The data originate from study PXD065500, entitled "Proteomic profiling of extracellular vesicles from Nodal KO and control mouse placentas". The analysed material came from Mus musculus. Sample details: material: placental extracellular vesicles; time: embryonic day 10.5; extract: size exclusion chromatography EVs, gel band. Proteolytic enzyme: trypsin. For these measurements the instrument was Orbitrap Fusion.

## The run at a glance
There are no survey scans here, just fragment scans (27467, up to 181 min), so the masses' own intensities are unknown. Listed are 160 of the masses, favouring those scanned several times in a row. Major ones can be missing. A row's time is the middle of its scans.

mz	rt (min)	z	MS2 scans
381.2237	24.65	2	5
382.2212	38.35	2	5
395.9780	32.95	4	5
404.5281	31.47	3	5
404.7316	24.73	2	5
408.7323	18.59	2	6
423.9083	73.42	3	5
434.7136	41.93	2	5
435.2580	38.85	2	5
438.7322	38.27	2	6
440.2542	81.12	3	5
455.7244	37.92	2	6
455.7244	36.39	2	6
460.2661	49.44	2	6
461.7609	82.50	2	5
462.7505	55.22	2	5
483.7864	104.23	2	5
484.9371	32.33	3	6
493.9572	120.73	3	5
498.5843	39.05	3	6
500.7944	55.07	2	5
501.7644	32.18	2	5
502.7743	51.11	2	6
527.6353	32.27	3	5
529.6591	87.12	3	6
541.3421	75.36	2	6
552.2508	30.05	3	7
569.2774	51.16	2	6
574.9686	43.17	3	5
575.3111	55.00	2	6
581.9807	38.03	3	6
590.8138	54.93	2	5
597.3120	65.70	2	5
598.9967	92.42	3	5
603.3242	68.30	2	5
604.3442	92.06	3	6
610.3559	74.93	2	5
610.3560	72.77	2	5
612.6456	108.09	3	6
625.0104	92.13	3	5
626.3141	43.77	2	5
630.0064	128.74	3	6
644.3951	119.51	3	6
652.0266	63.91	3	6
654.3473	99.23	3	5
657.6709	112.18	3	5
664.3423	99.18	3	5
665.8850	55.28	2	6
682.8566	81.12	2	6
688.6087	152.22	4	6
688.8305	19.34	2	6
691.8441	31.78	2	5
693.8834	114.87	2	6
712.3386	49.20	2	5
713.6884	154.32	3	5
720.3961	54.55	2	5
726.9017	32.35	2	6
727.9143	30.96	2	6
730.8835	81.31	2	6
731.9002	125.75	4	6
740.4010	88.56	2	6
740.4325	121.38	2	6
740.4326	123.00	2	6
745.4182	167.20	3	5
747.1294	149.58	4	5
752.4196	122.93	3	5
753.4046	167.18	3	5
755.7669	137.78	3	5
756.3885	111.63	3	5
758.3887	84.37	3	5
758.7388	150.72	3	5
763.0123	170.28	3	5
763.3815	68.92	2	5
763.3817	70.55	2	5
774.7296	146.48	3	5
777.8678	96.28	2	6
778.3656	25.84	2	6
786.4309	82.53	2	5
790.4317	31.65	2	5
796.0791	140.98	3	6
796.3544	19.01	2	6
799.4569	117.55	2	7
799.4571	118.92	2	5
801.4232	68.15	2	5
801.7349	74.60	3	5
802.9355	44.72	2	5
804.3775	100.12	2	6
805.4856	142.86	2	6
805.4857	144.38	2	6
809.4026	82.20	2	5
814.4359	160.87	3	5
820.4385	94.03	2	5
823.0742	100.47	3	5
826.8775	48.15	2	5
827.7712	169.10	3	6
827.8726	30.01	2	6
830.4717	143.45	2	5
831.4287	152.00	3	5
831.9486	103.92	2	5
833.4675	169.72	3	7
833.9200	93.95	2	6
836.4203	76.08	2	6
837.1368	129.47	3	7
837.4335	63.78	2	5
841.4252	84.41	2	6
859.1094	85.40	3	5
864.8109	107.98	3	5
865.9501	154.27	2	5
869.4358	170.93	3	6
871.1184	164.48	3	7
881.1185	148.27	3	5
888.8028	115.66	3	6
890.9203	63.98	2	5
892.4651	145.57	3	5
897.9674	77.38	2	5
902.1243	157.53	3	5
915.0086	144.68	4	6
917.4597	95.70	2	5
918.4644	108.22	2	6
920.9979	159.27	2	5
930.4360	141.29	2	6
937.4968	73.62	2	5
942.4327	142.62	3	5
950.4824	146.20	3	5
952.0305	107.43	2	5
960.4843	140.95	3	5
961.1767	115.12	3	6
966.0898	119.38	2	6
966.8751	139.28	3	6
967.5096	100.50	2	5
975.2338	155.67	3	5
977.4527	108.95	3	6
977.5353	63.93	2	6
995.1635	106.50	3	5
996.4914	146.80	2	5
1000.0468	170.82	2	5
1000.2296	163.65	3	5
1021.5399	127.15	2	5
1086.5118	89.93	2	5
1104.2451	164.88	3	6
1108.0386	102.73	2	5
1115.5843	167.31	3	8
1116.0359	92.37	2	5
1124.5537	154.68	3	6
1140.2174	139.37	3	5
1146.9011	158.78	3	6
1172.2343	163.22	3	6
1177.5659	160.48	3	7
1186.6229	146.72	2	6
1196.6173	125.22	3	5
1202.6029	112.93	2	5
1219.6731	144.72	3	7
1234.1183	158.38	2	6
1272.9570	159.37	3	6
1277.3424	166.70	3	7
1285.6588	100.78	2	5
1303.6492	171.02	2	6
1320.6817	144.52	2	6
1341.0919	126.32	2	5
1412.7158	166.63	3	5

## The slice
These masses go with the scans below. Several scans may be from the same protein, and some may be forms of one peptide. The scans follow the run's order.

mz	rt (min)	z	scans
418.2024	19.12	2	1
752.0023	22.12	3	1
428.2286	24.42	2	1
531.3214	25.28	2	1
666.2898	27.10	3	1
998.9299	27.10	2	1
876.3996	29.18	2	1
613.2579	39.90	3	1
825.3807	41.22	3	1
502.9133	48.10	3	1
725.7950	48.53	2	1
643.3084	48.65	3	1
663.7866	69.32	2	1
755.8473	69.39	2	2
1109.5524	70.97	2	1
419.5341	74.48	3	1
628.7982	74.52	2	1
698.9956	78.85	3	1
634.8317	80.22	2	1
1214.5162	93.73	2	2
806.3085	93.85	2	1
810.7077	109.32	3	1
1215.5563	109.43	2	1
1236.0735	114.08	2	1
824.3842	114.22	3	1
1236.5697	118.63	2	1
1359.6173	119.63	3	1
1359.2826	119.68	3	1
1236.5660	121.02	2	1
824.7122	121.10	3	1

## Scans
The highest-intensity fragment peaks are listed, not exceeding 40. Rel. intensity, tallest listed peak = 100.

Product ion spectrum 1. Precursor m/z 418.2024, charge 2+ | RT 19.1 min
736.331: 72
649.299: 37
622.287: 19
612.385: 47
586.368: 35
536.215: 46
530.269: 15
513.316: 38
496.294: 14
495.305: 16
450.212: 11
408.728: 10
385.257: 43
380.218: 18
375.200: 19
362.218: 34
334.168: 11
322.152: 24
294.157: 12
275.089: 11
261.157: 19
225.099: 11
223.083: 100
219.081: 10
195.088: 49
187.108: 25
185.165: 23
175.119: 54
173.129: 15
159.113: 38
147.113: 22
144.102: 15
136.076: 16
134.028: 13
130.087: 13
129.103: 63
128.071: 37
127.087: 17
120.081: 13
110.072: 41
Putative IDs:
* VSLC[+58.0055]NNK (prob. 0.90)
Peak annotations: y1-H2O+ at 129.103, y1-NH3+ at 130.087, y1+ at 147.113, a2+ at 159.113, b2+ at 187.108, y2+ at 261.157, y3+ at 375.200, y4+ at 536.215, y5+ at 649.299, y6+ at 736.331

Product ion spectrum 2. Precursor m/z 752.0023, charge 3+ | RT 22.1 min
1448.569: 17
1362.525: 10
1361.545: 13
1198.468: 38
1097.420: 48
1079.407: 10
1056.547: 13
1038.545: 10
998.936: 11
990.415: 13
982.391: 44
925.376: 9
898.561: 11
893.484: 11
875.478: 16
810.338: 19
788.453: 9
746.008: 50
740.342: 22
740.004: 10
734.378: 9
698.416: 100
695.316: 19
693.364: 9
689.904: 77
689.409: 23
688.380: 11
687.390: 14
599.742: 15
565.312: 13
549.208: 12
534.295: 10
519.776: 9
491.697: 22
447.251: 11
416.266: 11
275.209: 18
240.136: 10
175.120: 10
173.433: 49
Putative IDs:
* EKGHIQLSYTDGDDC[+58.0055]GSDKK (prob. 0.90)
Peak annotations: b2-H2O+ at 240.136, y2+ at 275.209, b8++ at 447.251, y9++ at 491.697, b9-H2O++ at 519.776, y5+ at 534.295, y10++ at 549.208, b5+ at 565.312, y11++ at 599.742, b6+ at 693.364, y6+ at 695.316, p-H2O+++ at 746.008, b7-H2O+ at 788.453, y7+ at 810.338, b8-H2O+ at 875.478, b8+ at 893.484, y8+ at 925.376, y9+ at 982.391, b18++ at 990.415, y18++ at 998.936, b9-H2O+ at 1038.545, b9+ at 1056.547, y10-H2O+ at 1079.407, y10+ at 1097.420, y11+ at 1198.468, y12+ at 1361.545, y13+ at 1448.569

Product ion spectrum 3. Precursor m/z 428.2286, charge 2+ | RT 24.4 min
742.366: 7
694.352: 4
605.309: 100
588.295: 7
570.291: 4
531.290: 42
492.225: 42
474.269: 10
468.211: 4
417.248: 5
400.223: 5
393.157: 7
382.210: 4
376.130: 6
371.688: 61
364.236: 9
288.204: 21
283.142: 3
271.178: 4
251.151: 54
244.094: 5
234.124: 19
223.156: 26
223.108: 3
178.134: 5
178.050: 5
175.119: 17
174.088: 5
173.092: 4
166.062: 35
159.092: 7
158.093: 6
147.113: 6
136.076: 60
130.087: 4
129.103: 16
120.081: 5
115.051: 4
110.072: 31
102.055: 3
Putative IDs:
* IHLVC[+58.0055]GR (prob. 0.90)
Peak annotations: H immonium at 110.072, y1-NH3+ at 158.093, y1+ at 175.119, a2+ at 223.156, b2+ at 251.151, b3+ at 364.236, y6++ at 371.688, y3-NH3+ at 376.130, y3+ at 393.157, y4+ at 492.225, y5+ at 605.309, y6+ at 742.366
Probably co-isolated: GDKVTSYGGELR, 3+, precursor 427.89. Ions: y2+ at 288.204, b4+ at 400.223, y3+ at 417.248, y4+ at 474.269, y5+ at 531.290, b6+ at 588.295, y6+ at 694.352

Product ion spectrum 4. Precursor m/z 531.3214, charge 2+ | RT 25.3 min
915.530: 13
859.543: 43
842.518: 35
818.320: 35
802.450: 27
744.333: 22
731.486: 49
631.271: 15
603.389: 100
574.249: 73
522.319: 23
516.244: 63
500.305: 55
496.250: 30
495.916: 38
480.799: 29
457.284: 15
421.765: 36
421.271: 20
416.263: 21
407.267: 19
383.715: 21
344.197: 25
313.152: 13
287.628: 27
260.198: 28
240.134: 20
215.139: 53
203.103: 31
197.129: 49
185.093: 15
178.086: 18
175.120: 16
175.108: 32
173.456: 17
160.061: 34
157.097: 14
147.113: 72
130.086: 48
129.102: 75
Putative IDs:
* TTQKPVFLK (prob. 0.99)
Peak annotations: y1-H2O+ at 129.102, y1-NH3+ at 130.086, y1+ at 147.113, a2+ at 175.108, b2-H2O+ at 185.093, int. PV at 197.129, b2+ at 203.103, y2+ at 260.198, b3-H2O+ at 313.152, int. PVF at 344.197, y3+ at 407.267, y7-NH3++ at 421.765, int. PVFL at 457.284, y8++ at 480.799, p-H2O++ at 522.319, y5+ at 603.389, y6+ at 731.486, b7+ at 802.450, y7-NH3+ at 842.518, y7+ at 859.543, b8+ at 915.530

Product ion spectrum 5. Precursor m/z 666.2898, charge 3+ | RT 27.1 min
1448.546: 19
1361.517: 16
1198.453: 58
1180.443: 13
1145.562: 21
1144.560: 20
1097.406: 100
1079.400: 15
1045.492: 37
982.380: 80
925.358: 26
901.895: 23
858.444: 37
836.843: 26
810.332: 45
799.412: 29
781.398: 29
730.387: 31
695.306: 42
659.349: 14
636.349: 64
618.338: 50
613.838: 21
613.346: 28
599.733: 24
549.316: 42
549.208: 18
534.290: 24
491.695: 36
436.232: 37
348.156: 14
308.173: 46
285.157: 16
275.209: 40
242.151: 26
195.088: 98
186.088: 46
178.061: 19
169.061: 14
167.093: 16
Against scan 2, this peptide measures about 257.14 Da lighter. The peaks in common include scan 2's y9+, y9++, y10+, y10++, y11+, y11++, y12+ and y13+. Moved by the same mass: scan 2's b5+ to 308.173 (b3+ here), b6+ to 436.232 (b4+ here), b8+ to 636.349 (b6+ here), b9+ to 799.412 (b7+ here).
Putative IDs:
* GHIQLSYTDGDDC[+58.0055]GSDKK (prob. 0.90)
Peak annotations: a2+ at 167.093, b2+ at 195.088, int. IQ at 242.151, y2+ at 275.209, b3+ at 308.173, y6++ at 348.156, b4+ at 436.232, y9++ at 491.695, y5+ at 534.290, y10++ at 549.208, b5+ at 549.316, y11++ at 599.733, b6-H2O+ at 618.338, b6+ at 636.349, y6+ at 695.306, b7-H2O+ at 781.398, b7+ at 799.412, y7+ at 810.332, y15-NH3++ at 836.843, y16++ at 901.895, y8+ at 925.358, y9+ at 982.380, y10-H2O+ at 1079.400, y10+ at 1097.406, y11-H2O+ at 1180.443, y11+ at 1198.453, y12+ at 1361.517, y13+ at 1448.546

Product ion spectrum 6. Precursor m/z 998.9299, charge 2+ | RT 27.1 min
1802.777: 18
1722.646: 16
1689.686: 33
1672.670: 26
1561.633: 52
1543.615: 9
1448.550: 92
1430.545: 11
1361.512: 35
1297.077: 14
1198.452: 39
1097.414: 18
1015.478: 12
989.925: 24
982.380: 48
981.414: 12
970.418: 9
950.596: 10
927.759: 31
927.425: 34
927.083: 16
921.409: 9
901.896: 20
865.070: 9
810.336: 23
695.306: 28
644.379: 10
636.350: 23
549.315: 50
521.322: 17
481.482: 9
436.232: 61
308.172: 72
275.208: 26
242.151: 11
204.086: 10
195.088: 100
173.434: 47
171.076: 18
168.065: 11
The same neutral mass as scan 5, in a different charge state and at about the same time. The peaks in common include that scan's y6+, y7+, y9+, y10+, y11+, y12+, y13+ and y16++.
Putative IDs:
* GHIQLSYTDGDDC[+58.0055]GSDKK (prob. 0.90)
Peak annotations: b2+ at 195.088, int. IQ at 242.151, y2+ at 275.208, b3+ at 308.172, b4+ at 436.232, a5+ at 521.322, b5+ at 549.315, b6+ at 636.350, y6+ at 695.306, y7+ at 810.336, y16++ at 901.896, y17++ at 970.418, y9+ at 982.380, p-H2O++ at 989.925, b9+ at 1015.478, y10+ at 1097.414, y11+ at 1198.452, y12+ at 1361.512, y13-H2O+ at 1430.545, y13+ at 1448.550, y14-H2O+ at 1543.615, y14+ at 1561.633, y15-NH3+ at 1672.670, y15+ at 1689.686, b16+ at 1722.646, y16+ at 1802.777

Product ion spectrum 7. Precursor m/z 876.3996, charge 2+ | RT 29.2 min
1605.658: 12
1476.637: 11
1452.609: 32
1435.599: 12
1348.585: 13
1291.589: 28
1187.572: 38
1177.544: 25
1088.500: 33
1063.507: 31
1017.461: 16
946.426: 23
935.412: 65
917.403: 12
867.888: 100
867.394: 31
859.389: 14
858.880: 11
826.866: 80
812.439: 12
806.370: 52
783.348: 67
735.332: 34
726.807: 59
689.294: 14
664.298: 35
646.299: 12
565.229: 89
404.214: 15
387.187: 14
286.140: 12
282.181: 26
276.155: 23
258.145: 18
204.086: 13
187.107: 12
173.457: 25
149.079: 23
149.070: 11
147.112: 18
Against scan 1, the neutral mass is about 916.39 Da heavier. Recurring here: scan 1's b2+ and y1+. Shifted by that mass: scan 1's y2+ to 1177.544 (y10+ here), y3+ to 1291.589 (y11+ here), y4+ to 1452.609 (y12+ here).
Putative IDs:
* VSLC[+58.0055]NNKEAAVC[+58.0055]QEK (prob. 0.90)
Peak annotations: y1+ at 147.112, b2+ at 187.107, y2-H2O+ at 258.145, y2+ at 276.155, b3-H2O+ at 282.181, y3-NH3+ at 387.187, y3+ at 404.214, y4+ at 565.229, y11++ at 646.299, y5+ at 664.298, b6+ at 689.294, y12++ at 726.807, y6+ at 735.332, y13++ at 783.348, y7+ at 806.370, y14++ at 826.866, p-H2O++ at 867.394, p-NH3++ at 867.888, y8-H2O+ at 917.403, y8+ at 935.412, b8+ at 946.426, b9+ at 1017.461, y9+ at 1063.507, b10+ at 1088.500, y10+ at 1177.544, b11+ at 1187.572, y11+ at 1291.589, b12+ at 1348.585, y12+ at 1452.609, b13+ at 1476.637

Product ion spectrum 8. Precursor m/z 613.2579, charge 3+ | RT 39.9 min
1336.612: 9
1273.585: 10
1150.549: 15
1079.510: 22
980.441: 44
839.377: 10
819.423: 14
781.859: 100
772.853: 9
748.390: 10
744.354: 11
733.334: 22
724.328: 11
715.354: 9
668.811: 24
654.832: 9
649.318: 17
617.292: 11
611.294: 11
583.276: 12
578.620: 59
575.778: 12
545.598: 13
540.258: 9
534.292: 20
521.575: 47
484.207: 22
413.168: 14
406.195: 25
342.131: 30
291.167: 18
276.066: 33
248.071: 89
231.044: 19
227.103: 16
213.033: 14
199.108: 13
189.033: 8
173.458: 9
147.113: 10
Putative IDs:
* NC[+58.0055]PEDAAVC[+58.0055]AVDKN[+0.9840]GSK (prob. 0.90)
Peak annotations: y1+ at 147.113, int. PE-CO at 199.108, int. PE at 227.103, a2+ at 248.071, b2+ at 276.066, y3+ at 291.167, int. PED at 342.131, y4+ at 406.195, int. PEDA at 413.168, int. PEDAA at 484.207, y15+++ at 521.575, y5+ at 534.292, y10++ at 540.258, y11++ at 575.778, int. PEDAAV at 583.276, y12++ at 611.294, y6+ at 649.318, y13++ at 668.811, y14-H2O++ at 724.328, y14++ at 733.334, y7+ at 748.390, y15-H2O++ at 772.853, y15++ at 781.859, y8+ at 819.423, y9+ at 980.441, y10+ at 1079.510, y11+ at 1150.549, y13+ at 1336.612

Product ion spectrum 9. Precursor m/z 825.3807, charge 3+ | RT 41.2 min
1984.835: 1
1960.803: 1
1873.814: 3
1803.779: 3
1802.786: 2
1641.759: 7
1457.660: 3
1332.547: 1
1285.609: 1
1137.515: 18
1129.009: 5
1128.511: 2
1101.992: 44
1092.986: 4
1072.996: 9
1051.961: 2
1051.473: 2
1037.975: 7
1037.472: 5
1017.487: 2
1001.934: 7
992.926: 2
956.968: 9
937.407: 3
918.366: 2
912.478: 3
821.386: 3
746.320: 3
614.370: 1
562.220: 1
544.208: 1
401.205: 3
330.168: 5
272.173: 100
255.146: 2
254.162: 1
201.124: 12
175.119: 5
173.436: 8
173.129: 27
Putative IDs:
* TVEAC[+58.0055]PVIREEGDNC[+58.0055]QVKDPR (prob. 0.90)
Peak annotations: a2+ at 173.129, y1+ at 175.119, b2+ at 201.124, y2-H2O+ at 254.162, y2-NH3+ at 255.146, y2+ at 272.173, b3+ at 330.168, b4+ at 401.205, b5-H2O+ at 544.208, b5+ at 562.220, y5+ at 614.370, y16++ at 956.968, y8+ at 1017.487, y17++ at 1037.472, y17++ isotope at 1037.975, y18++ at 1072.996, b19-H2O++ at 1092.986, b19++ at 1101.992, y19-H2O++ at 1128.511, y19-NH3++ at 1129.009, y19++ at 1137.515, b11+ at 1285.609, b13+ at 1457.660

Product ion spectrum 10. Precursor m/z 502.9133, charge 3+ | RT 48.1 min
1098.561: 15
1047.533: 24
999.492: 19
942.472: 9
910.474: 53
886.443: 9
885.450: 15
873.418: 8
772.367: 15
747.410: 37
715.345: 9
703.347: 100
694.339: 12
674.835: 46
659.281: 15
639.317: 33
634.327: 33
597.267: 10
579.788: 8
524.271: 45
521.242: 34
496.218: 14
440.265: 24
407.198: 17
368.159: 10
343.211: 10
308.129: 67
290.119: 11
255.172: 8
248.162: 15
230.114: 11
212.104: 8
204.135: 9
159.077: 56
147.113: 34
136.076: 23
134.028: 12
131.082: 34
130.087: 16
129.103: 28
Putative IDs:
* TGATEHYLINVC[+58.0055]K (prob. 0.90)
Peak annotations: y1-H2O+ at 129.103, y1-NH3+ at 130.087, a2+ at 131.082, Y immonium at 136.076, y1+ at 147.113, b2+ at 159.077, b3-H2O+ at 212.104, b3+ at 230.114, y2-H2O+ at 290.119, y2+ at 308.129, int. TEH at 368.159, y3+ at 407.198, y4+ at 521.242, y8++ at 524.271, y9-H2O++ at 579.788, b6+ at 597.267, y5+ at 634.327, y10++ at 639.317, y11++ at 674.835, y12-H2O++ at 694.339, y12++ at 703.347, y6+ at 747.410, b8+ at 873.418, y7+ at 910.474, y8+ at 1047.533

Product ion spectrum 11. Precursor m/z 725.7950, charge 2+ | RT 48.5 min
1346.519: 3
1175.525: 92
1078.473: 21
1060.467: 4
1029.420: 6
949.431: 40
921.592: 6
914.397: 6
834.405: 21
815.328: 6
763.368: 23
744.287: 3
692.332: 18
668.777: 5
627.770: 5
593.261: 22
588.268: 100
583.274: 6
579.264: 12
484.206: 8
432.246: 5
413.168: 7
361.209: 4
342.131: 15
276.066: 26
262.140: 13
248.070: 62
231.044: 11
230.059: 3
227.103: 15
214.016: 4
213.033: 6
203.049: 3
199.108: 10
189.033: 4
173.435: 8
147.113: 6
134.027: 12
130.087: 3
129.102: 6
Relative to scan 8, the neutral mass is about 387.18 Da lighter. Shared peaks include scan 8's b2+ and y1+. Shifted by that mass: scan 8's y6+ to 262.140 (y2+ here), y7+ to 361.209 (y3+ here), y8+ to 432.246 (y4+ here), y9+ to 593.261 (y5+ here), y10+ to 692.332 (y6+ here).
Putative IDs:
* NC[+58.0055]PEDAAVC[+58.0055]AVDK (prob. 0.90)
Peak annotations: y1-H2O+ at 129.102, y1-NH3+ at 130.087, y1+ at 147.113, int. PE-CO at 199.108, int. PE at 227.103, a2+ at 248.070, y2+ at 262.140, b2+ at 276.066, int. PED at 342.131, y3+ at 361.209, int. PEDA at 413.168, y4+ at 432.246, int. PEDAA at 484.206, y11-H2O++ at 579.264, int. PEDAAV at 583.274, y11++ at 588.268, y5+ at 593.261, y12++ at 668.777, y6+ at 692.332, y7+ at 763.368, y8+ at 834.405, y9+ at 949.431, y10-H2O+ at 1060.467, y10+ at 1078.473, y11+ at 1175.525

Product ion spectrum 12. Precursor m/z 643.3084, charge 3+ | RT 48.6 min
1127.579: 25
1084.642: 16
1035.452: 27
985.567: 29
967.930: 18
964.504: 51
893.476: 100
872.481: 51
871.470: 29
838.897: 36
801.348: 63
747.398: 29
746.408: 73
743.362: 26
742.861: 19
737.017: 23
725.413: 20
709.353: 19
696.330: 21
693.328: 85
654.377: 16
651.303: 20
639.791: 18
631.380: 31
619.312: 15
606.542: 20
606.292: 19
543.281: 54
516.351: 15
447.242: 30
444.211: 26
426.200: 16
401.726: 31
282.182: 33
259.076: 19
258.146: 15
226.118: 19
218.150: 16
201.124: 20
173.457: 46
Putative IDs:
* ADKEVPC[+58.0055]YAFDDKLQK (prob. 0.90)
Peak annotations: y2-NH3+ at 258.146, int. PC[+58.0055] at 259.076, b4-H2O+ at 426.200, b4+ at 444.211, y7++ at 447.242, y4+ at 516.351, b5+ at 543.281, y5+ at 631.380, y11++ at 693.328, y12++ at 742.861, y12++ isotope at 743.362, y6+ at 746.408, b7+ at 801.348, y7+ at 893.476, b9+ at 1035.452, y9+ at 1127.579

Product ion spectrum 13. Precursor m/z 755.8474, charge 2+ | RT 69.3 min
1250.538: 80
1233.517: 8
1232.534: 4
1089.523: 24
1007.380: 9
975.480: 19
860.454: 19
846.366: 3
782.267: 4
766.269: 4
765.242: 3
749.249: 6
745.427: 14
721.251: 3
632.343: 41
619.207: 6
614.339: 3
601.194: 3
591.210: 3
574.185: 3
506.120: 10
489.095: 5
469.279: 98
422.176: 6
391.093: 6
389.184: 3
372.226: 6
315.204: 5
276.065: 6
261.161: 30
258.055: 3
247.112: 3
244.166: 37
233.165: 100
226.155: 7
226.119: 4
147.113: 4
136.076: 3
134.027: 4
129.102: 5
Putative IDs:
* FIC[+58.0055]NDDIYPGAPK (prob. 0.90)
Peak annotations: y1-H2O+ at 129.102, Y immonium at 136.076, y1+ at 147.113, int. PGA at 226.119, y2-H2O+ at 226.155, a2+ at 233.165, y2+ at 244.166, b2+ at 261.161, int. C[+58.0055]N at 276.065, y3+ at 315.204, y4+ at 372.226, int. YPGA at 389.184, int. C[+58.0055]ND at 391.093, b3+ at 422.176, y5+ at 469.279, int. C[+58.0055]NDD at 506.120, y6+ at 632.343, y7+ at 745.427, b6-NH3+ at 749.249, b6+ at 766.269, y8+ at 860.454, y9+ at 975.480, y10+ at 1089.523, y11-H2O+ at 1232.534, y11-NH3+ at 1233.517, y11+ at 1250.538

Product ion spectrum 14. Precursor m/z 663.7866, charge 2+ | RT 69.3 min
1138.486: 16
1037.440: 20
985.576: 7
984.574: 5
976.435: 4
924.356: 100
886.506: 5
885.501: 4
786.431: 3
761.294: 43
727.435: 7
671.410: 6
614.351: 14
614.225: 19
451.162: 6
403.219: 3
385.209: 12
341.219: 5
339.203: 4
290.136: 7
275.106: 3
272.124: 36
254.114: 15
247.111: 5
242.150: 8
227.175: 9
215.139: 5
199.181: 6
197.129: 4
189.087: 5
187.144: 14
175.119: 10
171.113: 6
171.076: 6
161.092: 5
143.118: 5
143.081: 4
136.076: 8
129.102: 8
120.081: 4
Putative IDs:
* STTIYFYC[+58.0055]DR (prob. 0.90)
Peak annotations: F immonium at 120.081, Y immonium at 136.076, a2+ at 161.092, b2-H2O+ at 171.076, y1+ at 175.119, int. TI-CO at 187.144, b2+ at 189.087, int. TI-H2O at 197.129, int. TI at 215.139, b3-H2O+ at 272.124, b3+ at 290.136, b4-H2O+ at 385.209, b4+ at 403.219, y3+ at 451.162, y4+ at 614.225, y5+ at 761.294, y6+ at 924.356, b8+ at 1037.440, y8+ at 1138.486

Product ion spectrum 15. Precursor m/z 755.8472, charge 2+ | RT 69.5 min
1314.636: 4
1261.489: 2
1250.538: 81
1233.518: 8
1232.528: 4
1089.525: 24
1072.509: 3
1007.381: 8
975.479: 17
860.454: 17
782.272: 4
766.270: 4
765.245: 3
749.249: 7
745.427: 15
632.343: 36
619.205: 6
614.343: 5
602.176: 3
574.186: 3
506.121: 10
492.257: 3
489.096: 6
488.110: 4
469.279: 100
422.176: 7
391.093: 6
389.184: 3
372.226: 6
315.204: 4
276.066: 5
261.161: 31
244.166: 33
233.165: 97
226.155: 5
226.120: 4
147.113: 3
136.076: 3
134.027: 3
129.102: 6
Same precursor as scan 13 and at about the same time. Recurring here: scan 13's y4+, y5+, y6+, y7+, y8+, y9+, y10+ and y11+.
Putative IDs:
* FIC[+58.0055]NDDIYPGAPK (prob. 0.90)
Peak annotations: y1-H2O+ at 129.102, Y immonium at 136.076, y1+ at 147.113, int. PGA at 226.120, y2-H2O+ at 226.155, a2+ at 233.165, y2+ at 244.166, b2+ at 261.161, int. C[+58.0055]N at 276.066, y3+ at 315.204, y4+ at 372.226, int. YPGA at 389.184, int. C[+58.0055]ND at 391.093, b3+ at 422.176, y5+ at 469.279, int. C[+58.0055]NDD at 506.121, y6+ at 632.343, y7+ at 745.427, b6-NH3+ at 749.249, b6+ at 766.270, y8+ at 860.454, y9+ at 975.479, y10+ at 1089.525, y11-H2O+ at 1232.528, y11-NH3+ at 1233.518, y11+ at 1250.538

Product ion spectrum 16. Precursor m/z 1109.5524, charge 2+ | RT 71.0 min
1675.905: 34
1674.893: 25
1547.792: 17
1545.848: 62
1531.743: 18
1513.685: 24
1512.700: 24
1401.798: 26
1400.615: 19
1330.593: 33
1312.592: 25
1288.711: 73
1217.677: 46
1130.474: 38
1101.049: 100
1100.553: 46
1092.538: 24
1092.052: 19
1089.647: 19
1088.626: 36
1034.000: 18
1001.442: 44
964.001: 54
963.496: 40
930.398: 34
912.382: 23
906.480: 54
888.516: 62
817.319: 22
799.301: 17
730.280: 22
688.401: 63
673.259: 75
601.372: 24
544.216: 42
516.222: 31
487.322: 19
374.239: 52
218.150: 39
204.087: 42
Putative IDs:
* YENHEGSLAETVSISNLGVAK (prob. 0.99)
Peak annotations: y2+ at 218.150, y4+ at 374.239, y5+ at 487.322, a4+ at 516.222, b4+ at 544.216, y6+ at 601.372, b5+ at 673.259, y7+ at 688.401, b6+ at 730.280, b7-H2O+ at 799.301, b7+ at 817.319, y9+ at 888.516, y18++ at 906.480, b8-H2O+ at 912.382, b8+ at 930.398, y19++ at 963.496, y19++ isotope at 964.001, b9+ at 1001.442, y11+ at 1088.626, y11+ isotope at 1089.647, p-H2O++ at 1100.553, p-NH3++ at 1101.049, b10+ at 1130.474, y12+ at 1217.677, y13+ at 1288.711, b12-H2O+ at 1312.592, b12+ at 1330.593, y14+ at 1401.798, b14-H2O+ at 1512.700, b14-NH3+ at 1513.685, y16+ at 1545.848, y17+ at 1674.893, y17+ isotope at 1675.905

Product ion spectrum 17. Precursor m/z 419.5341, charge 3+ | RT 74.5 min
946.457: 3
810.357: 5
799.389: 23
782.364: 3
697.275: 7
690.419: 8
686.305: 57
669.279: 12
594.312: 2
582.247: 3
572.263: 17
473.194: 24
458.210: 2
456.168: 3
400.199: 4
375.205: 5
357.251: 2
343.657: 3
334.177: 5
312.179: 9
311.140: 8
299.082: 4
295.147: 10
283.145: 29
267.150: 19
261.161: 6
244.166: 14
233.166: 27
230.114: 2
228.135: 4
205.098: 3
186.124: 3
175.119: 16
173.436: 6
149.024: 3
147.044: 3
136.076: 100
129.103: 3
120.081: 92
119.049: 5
Putative IDs:
* YFFINVC[+58.0055]HR (prob. 0.90)
Peak annotations: F immonium at 120.081, Y immonium at 136.076, y1+ at 175.119, int. IN at 228.135, int. FI-CO at 233.166, int. FI at 261.161, int. FF-CO at 267.150, a2+ at 283.145, int. FF at 295.147, int. C[+58.0055]H at 299.082, b2+ at 311.140, y2+ at 312.179, y5++ at 343.657, int. FIN at 375.205, y6++ at 400.199, y3-NH3+ at 456.168, b3+ at 458.210, y3+ at 473.194, y4+ at 572.263, y5-NH3+ at 669.279, y5+ at 686.305, y6-NH3+ at 782.364, y6+ at 799.389, y7+ at 946.457

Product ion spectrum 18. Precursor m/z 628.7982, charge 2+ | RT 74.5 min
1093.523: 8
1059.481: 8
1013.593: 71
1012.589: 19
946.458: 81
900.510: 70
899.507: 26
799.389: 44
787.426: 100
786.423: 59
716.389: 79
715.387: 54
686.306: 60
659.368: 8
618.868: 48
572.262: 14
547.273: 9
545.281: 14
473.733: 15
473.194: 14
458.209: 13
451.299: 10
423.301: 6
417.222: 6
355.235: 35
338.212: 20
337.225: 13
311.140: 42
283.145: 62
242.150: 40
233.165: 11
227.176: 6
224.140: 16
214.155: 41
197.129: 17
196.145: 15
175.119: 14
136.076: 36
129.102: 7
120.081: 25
Same neutral mass as scan 17, in a different charge state and at about the same time. Shared peaks include that scan's b2+, b3+, y1+, y3+, y4+, y5+, y6+ and y7+.
Putative IDs:
* YFFINVC[+58.0055]HR (prob. 0.90)
Peak annotations: F immonium at 120.081, Y immonium at 136.076, y1+ at 175.119, a2+ at 283.145, b2+ at 311.140, b3+ at 458.209, y3+ at 473.194, y7++ at 473.733, y8++ at 547.273, y4+ at 572.262, y5+ at 686.306, y6+ at 799.389, y7+ at 946.458, y8+ at 1093.523
Probably co-isolated: QLLLAGLQNAGR, 2+, precursor 627.37. Ions: b2+ at 242.150, b3+ at 355.235, y4+ at 417.222, y5+ at 545.281, y7+ at 715.387, y8+ at 786.423, y9+ at 899.507, y10+ at 1012.589

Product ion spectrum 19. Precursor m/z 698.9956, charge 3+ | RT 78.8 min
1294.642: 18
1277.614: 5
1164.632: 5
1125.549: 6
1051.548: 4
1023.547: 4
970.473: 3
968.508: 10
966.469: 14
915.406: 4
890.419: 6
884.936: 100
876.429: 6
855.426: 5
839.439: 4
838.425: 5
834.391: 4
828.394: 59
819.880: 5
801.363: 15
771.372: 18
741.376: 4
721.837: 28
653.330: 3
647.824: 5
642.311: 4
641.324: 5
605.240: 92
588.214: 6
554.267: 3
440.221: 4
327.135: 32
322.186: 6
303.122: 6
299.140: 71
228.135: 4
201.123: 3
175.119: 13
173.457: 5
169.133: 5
Putative IDs:
* YYLNVC[+58.0055]RPLNPVPGC[+58.0055]DR (prob. 0.90)
Peak annotations: y1+ at 175.119, int. LN at 228.135, a2+ at 299.140, y5++ at 303.122, b2+ at 327.135, b3+ at 440.221, b4+ at 554.267, y5-NH3+ at 588.214, y5+ at 605.240, y11++ at 641.324, b10++ at 647.824, b5+ at 653.330, y12++ at 721.837, y13++ at 771.372, y7+ at 801.363, y14-NH3++ at 819.880, y14++ at 828.394, y15-NH3++ at 876.429, y15++ at 884.936, y8+ at 915.406, y16++ at 966.469, y10+ at 1125.549, b10-NH3+ at 1277.614, b10+ at 1294.642

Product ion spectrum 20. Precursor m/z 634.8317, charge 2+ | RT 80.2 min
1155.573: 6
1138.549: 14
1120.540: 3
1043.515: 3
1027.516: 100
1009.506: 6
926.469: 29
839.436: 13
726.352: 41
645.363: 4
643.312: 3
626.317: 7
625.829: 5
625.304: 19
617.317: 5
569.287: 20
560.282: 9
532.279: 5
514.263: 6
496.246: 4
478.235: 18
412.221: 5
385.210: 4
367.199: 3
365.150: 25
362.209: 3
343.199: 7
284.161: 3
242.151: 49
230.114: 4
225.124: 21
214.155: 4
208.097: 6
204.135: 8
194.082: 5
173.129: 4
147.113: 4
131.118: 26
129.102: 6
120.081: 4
Putative IDs:
* IQTSITFLC[+58.0055]GK (prob. 0.90)
Peak annotations: F immonium at 120.081, y1-H2O+ at 129.102, y1+ at 147.113, y2+ at 204.135, a2+ at 214.155, b2-NH3+ at 225.124, int. QT at 230.114, b2+ at 242.151, b3+ at 343.199, int. ITF at 362.209, y3+ at 365.150, b4-H2O+ at 412.221, y4+ at 478.235, y9++ at 514.263, y10-H2O++ at 569.287, y5+ at 625.304, p-H2O++ at 625.829, p-NH3++ at 626.317, y6+ at 726.352, y7+ at 839.436, y8+ at 926.469, y9-H2O+ at 1009.506, y9+ at 1027.516, y10-NH3+ at 1138.549, y10+ at 1155.573

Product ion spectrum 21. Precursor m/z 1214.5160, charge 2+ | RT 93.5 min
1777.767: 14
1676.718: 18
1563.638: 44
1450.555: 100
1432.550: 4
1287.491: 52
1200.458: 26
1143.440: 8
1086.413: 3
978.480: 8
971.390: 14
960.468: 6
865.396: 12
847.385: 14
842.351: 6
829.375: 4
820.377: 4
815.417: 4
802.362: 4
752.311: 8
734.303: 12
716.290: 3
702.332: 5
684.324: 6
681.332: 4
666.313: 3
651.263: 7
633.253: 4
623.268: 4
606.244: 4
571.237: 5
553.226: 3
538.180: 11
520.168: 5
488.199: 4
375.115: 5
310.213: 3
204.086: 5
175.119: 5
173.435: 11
Putative IDs:
* YSDGDLTLIYSGGDEC[+58.0055]SSGFQR (prob. 0.90)
Peak annotations: y1+ at 175.119, int. SDGD at 375.115, b5-H2O+ at 520.168, b5+ at 538.180, a6+ at 623.268, b6-H2O+ at 633.253, b6+ at 651.263, y6+ at 681.332, b7-H2O+ at 734.303, b7+ at 752.311, y7+ at 842.351, b8-H2O+ at 847.385, b8+ at 865.396, b9-H2O+ at 960.468, y8+ at 971.390, b9+ at 978.480, y9+ at 1086.413, y10+ at 1143.440, y11+ at 1200.458, y12+ at 1287.491, y13-H2O+ at 1432.550, y13+ at 1450.555, y14+ at 1563.638, y15+ at 1676.718, y16+ at 1777.767

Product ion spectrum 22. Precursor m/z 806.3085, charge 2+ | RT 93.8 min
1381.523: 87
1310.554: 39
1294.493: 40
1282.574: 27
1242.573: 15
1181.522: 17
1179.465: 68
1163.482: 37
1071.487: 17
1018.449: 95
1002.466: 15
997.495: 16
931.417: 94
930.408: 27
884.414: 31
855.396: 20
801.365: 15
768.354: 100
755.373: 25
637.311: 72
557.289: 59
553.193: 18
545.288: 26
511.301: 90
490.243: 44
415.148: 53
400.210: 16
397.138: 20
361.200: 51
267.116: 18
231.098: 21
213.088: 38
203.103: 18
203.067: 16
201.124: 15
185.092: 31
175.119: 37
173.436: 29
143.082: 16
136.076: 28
Putative IDs:
* ETSDC[+58.0055]SYMFEWR (prob. 0.90)
Peak annotations: Y immonium at 136.076, y1+ at 175.119, int. SD at 203.067, a2+ at 203.103, b2-H2O+ at 213.088, b2+ at 231.098, y2+ at 361.200, b4-H2O+ at 415.148, y3+ at 490.243, y4+ at 637.311, y5+ at 768.354, y6+ at 931.417, y7+ at 1018.449, y8+ at 1179.465, y9+ at 1294.493, y10+ at 1381.523

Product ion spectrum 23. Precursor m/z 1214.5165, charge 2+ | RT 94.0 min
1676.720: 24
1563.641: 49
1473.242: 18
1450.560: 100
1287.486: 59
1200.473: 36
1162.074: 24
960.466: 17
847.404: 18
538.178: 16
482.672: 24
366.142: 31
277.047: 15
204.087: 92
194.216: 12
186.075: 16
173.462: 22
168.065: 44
Same precursor as scan 21 and at about the same time. Recurring here: that scan's b5+, y11+, y12+, y13+, y14+ and y15+.
Putative IDs:
* YSDGDLTLIYSGGDEC[+58.0055]SSGFQR (prob. 0.90)
Peak annotations: b5+ at 538.178, b9-H2O+ at 960.466, y11+ at 1200.473, y12+ at 1287.486, y13+ at 1450.560, y14+ at 1563.641, y15+ at 1676.720

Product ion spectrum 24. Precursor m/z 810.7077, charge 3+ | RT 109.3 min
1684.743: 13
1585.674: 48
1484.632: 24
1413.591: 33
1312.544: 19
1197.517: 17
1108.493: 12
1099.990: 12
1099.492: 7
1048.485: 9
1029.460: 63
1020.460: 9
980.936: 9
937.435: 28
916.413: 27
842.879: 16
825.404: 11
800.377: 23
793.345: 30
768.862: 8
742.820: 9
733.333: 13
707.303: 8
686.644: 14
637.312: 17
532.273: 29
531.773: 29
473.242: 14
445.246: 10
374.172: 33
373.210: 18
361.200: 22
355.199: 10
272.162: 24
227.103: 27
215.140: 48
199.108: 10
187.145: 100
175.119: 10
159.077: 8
Putative IDs:
* TLGTPEFVTATDC[+58.0055]VHYFEWR (prob. 0.90)
Peak annotations: int. GT at 159.077, y1+ at 175.119, a2+ at 187.145, int. TP at 199.108, b2+ at 215.140, int. PE at 227.103, b3+ at 272.162, b4-H2O+ at 355.199, y2+ at 361.200, b4+ at 373.210, int. PEF at 374.172, int. PEFV at 473.242, y4+ at 637.312, y10++ at 707.303, y11++ at 742.820, y12++ at 793.345, y5+ at 800.377, y13++ at 842.879, y14++ at 916.413, y6+ at 937.435, y15++ at 980.936, y16-H2O++ at 1020.460, y16++ at 1029.460, y18-H2O++ at 1099.492, y18-NH3++ at 1099.990, y18++ at 1108.493, y8+ at 1197.517, y9+ at 1312.544, y10+ at 1413.591, y11+ at 1484.632, y12+ at 1585.674, y13+ at 1684.743

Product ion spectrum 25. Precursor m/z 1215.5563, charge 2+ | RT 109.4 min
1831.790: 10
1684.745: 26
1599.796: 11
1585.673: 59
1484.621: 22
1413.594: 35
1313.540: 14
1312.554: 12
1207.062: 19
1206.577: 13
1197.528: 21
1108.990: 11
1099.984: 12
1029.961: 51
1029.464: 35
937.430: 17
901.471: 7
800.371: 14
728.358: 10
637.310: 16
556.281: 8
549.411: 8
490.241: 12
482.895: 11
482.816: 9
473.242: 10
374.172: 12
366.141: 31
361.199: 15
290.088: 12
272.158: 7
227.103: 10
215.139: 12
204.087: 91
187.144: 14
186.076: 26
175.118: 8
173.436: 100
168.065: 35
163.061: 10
Same neutral mass as scan 24, at another charge and at about the same time. Recurring here: scan 24's y6+, y8+, y9+, y10+, y11+, y12+, y13+ and y16++.
Putative IDs:
* TLGTPEFVTATDC[+58.0055]VHYFEWR (prob. 0.90)
Peak annotations: y1+ at 175.118, a2+ at 187.144, b2+ at 215.139, int. PE at 227.103, b3+ at 272.158, y2+ at 361.199, int. PEF at 374.172, int. PEFV at 473.242, y3+ at 490.241, y4+ at 637.310, b7-H2O+ at 728.358, y5+ at 800.371, y6+ at 937.430, y16++ at 1029.464, y16++ isotope at 1029.961, y18-NH3++ at 1099.984, y8+ at 1197.528, p-NH3++ at 1207.062, y9+ at 1312.554, y9+ isotope at 1313.540, y10+ at 1413.594, y11+ at 1484.621, y12+ at 1585.673, y13+ at 1684.745, y14+ at 1831.790

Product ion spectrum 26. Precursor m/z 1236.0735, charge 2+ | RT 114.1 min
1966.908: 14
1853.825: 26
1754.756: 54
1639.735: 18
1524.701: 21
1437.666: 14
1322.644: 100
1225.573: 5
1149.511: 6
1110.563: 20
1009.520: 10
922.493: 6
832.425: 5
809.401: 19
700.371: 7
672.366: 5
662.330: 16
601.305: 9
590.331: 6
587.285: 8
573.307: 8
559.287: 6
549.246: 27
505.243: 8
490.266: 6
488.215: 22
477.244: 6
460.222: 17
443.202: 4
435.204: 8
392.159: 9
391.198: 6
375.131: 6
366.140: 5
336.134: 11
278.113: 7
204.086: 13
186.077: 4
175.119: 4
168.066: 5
Putative IDs:
* LNGGYLVDDSDPDTSLFINVC[+58.0055]R (prob. 0.90)
Peak annotations: y1+ at 175.119, int. GGY at 278.113, y2+ at 336.134, int. NVC[+58.0055] at 375.131, int. GGYL at 391.198, int. NGGY at 392.159, y3+ at 435.204, a5+ at 477.244, b5-NH3+ at 488.215, b5+ at 505.243, y4+ at 549.246, b6-NH3+ at 601.305, y5+ at 662.330, b7-NH3+ at 700.371, y6+ at 809.401, b8+ at 832.425, y7+ at 922.493, y8+ at 1009.520, y9+ at 1110.563, b11+ at 1149.511, y11+ at 1322.644, y12+ at 1437.666, y13+ at 1524.701, y14+ at 1639.735, y15+ at 1754.756, y16+ at 1853.825, y17+ at 1966.908

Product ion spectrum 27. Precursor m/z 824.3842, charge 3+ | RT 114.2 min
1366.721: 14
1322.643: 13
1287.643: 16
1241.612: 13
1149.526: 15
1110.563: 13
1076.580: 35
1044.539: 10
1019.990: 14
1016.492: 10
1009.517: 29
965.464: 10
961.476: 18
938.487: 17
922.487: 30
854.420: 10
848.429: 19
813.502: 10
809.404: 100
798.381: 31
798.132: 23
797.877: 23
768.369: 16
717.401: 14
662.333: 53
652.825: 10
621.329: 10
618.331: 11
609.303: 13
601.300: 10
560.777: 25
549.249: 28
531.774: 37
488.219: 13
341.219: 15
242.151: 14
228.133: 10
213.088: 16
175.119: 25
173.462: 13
The same neutral mass as scan 26, in a different charge state and at about the same time. The peaks in common include scan 26's y1+, y4+, y5+, y6+, y7+, y8+, y9+ and y11+.
Putative IDs:
* LNGGYLVDDSDPDTSLFINVC[+58.0055]R (prob. 0.90)
Peak annotations: y1+ at 175.119, int. DP at 213.088, b2+ at 228.133, b5-NH3+ at 488.219, y4+ at 549.249, b6-NH3+ at 601.300, b6+ at 618.331, y11-H2O++ at 652.825, y5+ at 662.333, b7+ at 717.401, y6+ at 809.404, y7+ at 922.487, y8+ at 1009.517, b10-H2O+ at 1016.492, y9+ at 1110.563, b11+ at 1149.526, y11+ at 1322.643

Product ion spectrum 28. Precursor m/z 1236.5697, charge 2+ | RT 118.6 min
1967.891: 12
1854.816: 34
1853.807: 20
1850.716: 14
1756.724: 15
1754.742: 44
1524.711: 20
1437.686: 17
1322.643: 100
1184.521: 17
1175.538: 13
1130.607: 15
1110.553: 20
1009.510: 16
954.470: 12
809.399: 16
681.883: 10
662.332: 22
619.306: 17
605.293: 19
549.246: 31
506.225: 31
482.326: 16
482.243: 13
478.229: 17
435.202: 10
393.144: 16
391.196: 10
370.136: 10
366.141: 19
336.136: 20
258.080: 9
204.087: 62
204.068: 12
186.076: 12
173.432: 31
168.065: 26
Compared with scan 26, this peptide measures about 0.99 Da heavier. The peaks in common include scan 26's y6+, y8+, y9+, y11+, y12+, y13+, y15+ and y16+. Shifted by that mass: scan 26's b5+ to 506.225.
Putative IDs:
* LN[+0.9840]GGYLVDDSDPDTSLFINVC[+58.0055]R (prob. 0.90)
Peak annotations: y2+ at 336.136, int. GGYL at 391.196, int. N[+0.9840]GGY at 393.144, y3+ at 435.202, a5+ at 478.229, b5+ at 506.225, y4+ at 549.246, b6+ at 619.306, y5+ at 662.332, y6+ at 809.399, y8+ at 1009.510, y9+ at 1110.553, y11+ at 1322.643, y12+ at 1437.686, y13+ at 1524.711, y15+ at 1754.742, y16+ at 1853.807, y16+ isotope at 1854.816

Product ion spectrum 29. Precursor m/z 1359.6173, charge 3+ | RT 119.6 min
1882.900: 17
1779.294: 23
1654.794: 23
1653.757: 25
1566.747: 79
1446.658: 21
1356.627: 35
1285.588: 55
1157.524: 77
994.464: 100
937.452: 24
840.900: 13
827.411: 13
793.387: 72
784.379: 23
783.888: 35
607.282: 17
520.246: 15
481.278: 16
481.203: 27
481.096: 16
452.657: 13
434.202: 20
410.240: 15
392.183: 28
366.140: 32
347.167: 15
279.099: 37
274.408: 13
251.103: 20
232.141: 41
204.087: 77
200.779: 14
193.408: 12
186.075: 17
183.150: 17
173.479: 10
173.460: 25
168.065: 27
Putative IDs:
* DYLQSESC[+58.0055]SLSSEQHDITIDLSPLAQYGGSPYVSDGR at M+1 (prob. 0.90)
Peak annotations: y2+ at 232.141, a2+ at 251.103, b2+ at 279.099, y3+ at 347.167, b3+ at 392.183, int. PLAQ at 410.240, y4+ at 434.202, b4+ at 520.246, b5+ at 607.282, y15++ at 783.888, y15++ isotope at 784.379, y7+ at 793.387, y16++ at 827.411, y9+ at 937.452, y10+ at 994.464, y11+ at 1157.524, y12+ at 1285.588, y13+ at 1356.627, y15+ at 1566.747

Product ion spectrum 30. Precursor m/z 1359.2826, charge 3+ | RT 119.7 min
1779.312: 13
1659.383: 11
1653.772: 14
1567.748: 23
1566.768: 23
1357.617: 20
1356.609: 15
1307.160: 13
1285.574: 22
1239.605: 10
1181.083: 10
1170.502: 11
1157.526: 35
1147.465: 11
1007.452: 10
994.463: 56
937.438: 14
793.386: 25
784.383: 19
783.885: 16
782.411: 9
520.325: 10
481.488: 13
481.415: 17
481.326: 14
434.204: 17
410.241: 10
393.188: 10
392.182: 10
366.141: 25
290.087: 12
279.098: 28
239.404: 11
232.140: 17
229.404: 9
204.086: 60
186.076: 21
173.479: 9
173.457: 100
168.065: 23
Putative IDs:
* DYLQSESC[+58.0055]SLSSEQHDITIDLSPLAQYGGSPYVSDGR (prob. 0.90)
Peak annotations: y2+ at 232.140, b2+ at 279.098, b3+ at 392.182, int. PLAQ at 410.241, y4+ at 434.204, y15++ at 783.885, y15++ isotope at 784.383, y7+ at 793.386, y9+ at 937.438, y10+ at 994.463, y11+ at 1157.526, y12+ at 1285.574, y13+ at 1356.609, y13+ isotope at 1357.617, y15+ at 1566.768, y15+ isotope at 1567.748, y16+ at 1653.772

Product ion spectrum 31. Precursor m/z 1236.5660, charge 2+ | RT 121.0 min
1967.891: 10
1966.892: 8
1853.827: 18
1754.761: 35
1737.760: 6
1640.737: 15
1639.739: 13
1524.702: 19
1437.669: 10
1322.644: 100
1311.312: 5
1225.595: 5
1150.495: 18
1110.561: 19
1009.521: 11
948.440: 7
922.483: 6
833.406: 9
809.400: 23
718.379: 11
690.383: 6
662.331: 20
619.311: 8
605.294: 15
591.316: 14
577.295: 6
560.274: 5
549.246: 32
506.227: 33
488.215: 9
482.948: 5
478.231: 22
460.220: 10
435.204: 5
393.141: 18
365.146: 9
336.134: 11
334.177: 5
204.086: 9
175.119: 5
The same precursor as scan 28, but 2 min later. Recurring here: scan 28's y6+, y8+, y9+, y11+, y12+, y13+, y15+ and y16+.
Putative IDs:
* LN[+0.9840]GGYLVDDSDPDTSLFINVC[+58.0055]R (prob. 0.85)
Peak annotations: y1+ at 175.119, int. GYL at 334.177, y2+ at 336.134, int. N[+0.9840]GGY at 393.141, y3+ at 435.204, a5+ at 478.231, b5-H2O+ at 488.215, b5+ at 506.227, y4+ at 549.246, a6+ at 591.316, b6+ at 619.311, y5+ at 662.331, a7+ at 690.383, b7+ at 718.379, y6+ at 809.400, b8+ at 833.406, y7+ at 922.483, b9+ at 948.440, y8+ at 1009.521, y9+ at 1110.561, b11+ at 1150.495, y10+ at 1225.595, y11+ at 1322.644, y12+ at 1437.669, y13+ at 1524.702, y14+ at 1639.739, y14+ isotope at 1640.737, y15+ at 1754.761, y16+ at 1853.827, y17+ at 1966.892, y17+ isotope at 1967.891

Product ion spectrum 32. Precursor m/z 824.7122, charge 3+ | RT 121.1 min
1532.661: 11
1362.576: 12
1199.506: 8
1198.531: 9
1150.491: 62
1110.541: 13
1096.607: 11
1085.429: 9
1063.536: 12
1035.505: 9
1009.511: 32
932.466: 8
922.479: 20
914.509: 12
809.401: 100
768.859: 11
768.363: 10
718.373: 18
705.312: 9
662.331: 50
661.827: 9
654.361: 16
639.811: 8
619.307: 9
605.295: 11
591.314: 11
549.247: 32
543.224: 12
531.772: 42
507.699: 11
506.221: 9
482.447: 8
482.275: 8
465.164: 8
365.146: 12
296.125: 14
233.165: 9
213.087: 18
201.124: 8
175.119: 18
Same neutral mass as scan 31, at another charge and at about the same time. Shared peaks include scan 31's b11+, y1+, y4+, y5+, y6+, y7+, y8+ and y9+.
Putative IDs:
* LN[+0.9840]GGYLVDDSDPDTSLFINVC[+58.0055]R (prob. 0.85)
Peak annotations: y1+ at 175.119, a2+ at 201.124, int. DP at 213.087, b5+ at 506.221, y4+ at 549.247, a6+ at 591.314, b6+ at 619.307, y11++ at 661.827, y5+ at 662.331, b7+ at 718.373, y6+ at 809.401, y7+ at 922.479, y8+ at 1009.511, y9+ at 1110.541, b11+ at 1150.491, b13+ at 1362.576, b15-H2O+ at 1532.661

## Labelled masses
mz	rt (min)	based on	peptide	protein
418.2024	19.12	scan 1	VSLC[+58.0055]NNK	Igf2r (or a close relative)
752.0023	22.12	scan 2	EKGHIQLSYTDGDDC[+58.0055]GSDKK	Igf2r
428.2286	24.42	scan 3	IHLVC[+58.0055]GR	Igf2r
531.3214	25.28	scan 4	TTQKPVFLK	Igf2r
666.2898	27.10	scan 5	GHIQLSYTDGDDC[+58.0055]GSDKK	Igf2r
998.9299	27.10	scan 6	GHIQLSYTDGDDC[+58.0055]GSDKK	Igf2r
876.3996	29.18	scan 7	VSLC[+58.0055]NNKEAAVC[+58.0055]QEK	Igf2r
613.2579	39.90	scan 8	NC[+58.0055]PEDAAVC[+58.0055]AVDKN[+0.9840]GSK	Igf2r
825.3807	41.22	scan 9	TVEAC[+58.0055]PVIREEGDNC[+58.0055]QVKDPR	Igf2r
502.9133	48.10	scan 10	TGATEHYLINVC[+58.0055]K	Igf2r
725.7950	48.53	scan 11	NC[+58.0055]PEDAAVC[+58.0055]AVDK	Igf2r
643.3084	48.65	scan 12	ADKEVPC[+58.0055]YAFDDKLQK	Igf2r
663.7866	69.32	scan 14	STTIYFYC[+58.0055]DR	Igf2r
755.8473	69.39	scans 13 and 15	FIC[+58.0055]NDDIYPGAPK	Igf2r
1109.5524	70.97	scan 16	YENHEGSLAETVSISNLGVAK	Igf2r
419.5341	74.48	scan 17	YFFINVC[+58.0055]HR	Igf2r
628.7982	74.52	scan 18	YFFINVC[+58.0055]HR	Igf2r
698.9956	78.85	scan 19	YYLNVC[+58.0055]RPLNPVPGC[+58.0055]DR	Igf2r
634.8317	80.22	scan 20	IQTSITFLC[+58.0055]GK	Igf2r
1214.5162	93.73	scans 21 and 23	YSDGDLTLIYSGGDEC[+58.0055]SSGFQR	Igf2r
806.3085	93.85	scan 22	ETSDC[+58.0055]SYMFEWR	Igf2r
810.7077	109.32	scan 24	TLGTPEFVTATDC[+58.0055]VHYFEWR	Igf2r
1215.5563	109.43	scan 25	TLGTPEFVTATDC[+58.0055]VHYFEWR	Igf2r
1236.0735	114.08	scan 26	LNGGYLVDDSDPDTSLFINVC[+58.0055]R	Igf2r
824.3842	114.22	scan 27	LNGGYLVDDSDPDTSLFINVC[+58.0055]R	Igf2r
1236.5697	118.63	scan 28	LN[+0.9840]GGYLVDDSDPDTSLFINVC[+58.0055]R	Igf2r
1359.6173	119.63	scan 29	DYLQSESC[+58.0055]SLSSEQHDITIDLSPLAQYGGSPYVSDGR at M+1	Igf2r
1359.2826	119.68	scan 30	DYLQSESC[+58.0055]SLSSEQHDITIDLSPLAQYGGSPYVSDGR	Igf2r
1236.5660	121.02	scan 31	LN[+0.9840]GGYLVDDSDPDTSLFINVC[+58.0055]R	Igf2r
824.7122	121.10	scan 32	LN[+0.9840]GGYLVDDSDPDTSLFINVC[+58.0055]R	Igf2r

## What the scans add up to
- Scans 1, 2, 3, 4, 5, 6, 7, 8, 9, 10, 11, 12, 13, 14, 15, 16, 17, 18, 19, 20, 21, 22, 23, 24, 25, 26, 27, 28, 29, 30, 31 and 32: 22 peptides of Cation-independent mannose-6-phosphate receptor (Igf2r, Q07113). These scans cover residues 121-151, 163-178, 187-208, 316-352, 366-380, 400-421, 507-515, 524-540, 552-571, 802-818, 827-847, 882-888, 1033-1045, 1206-1226, 1319-1349 and 1390-1402 of its 2483 residues. 1 of the peptides could also come from a close relative.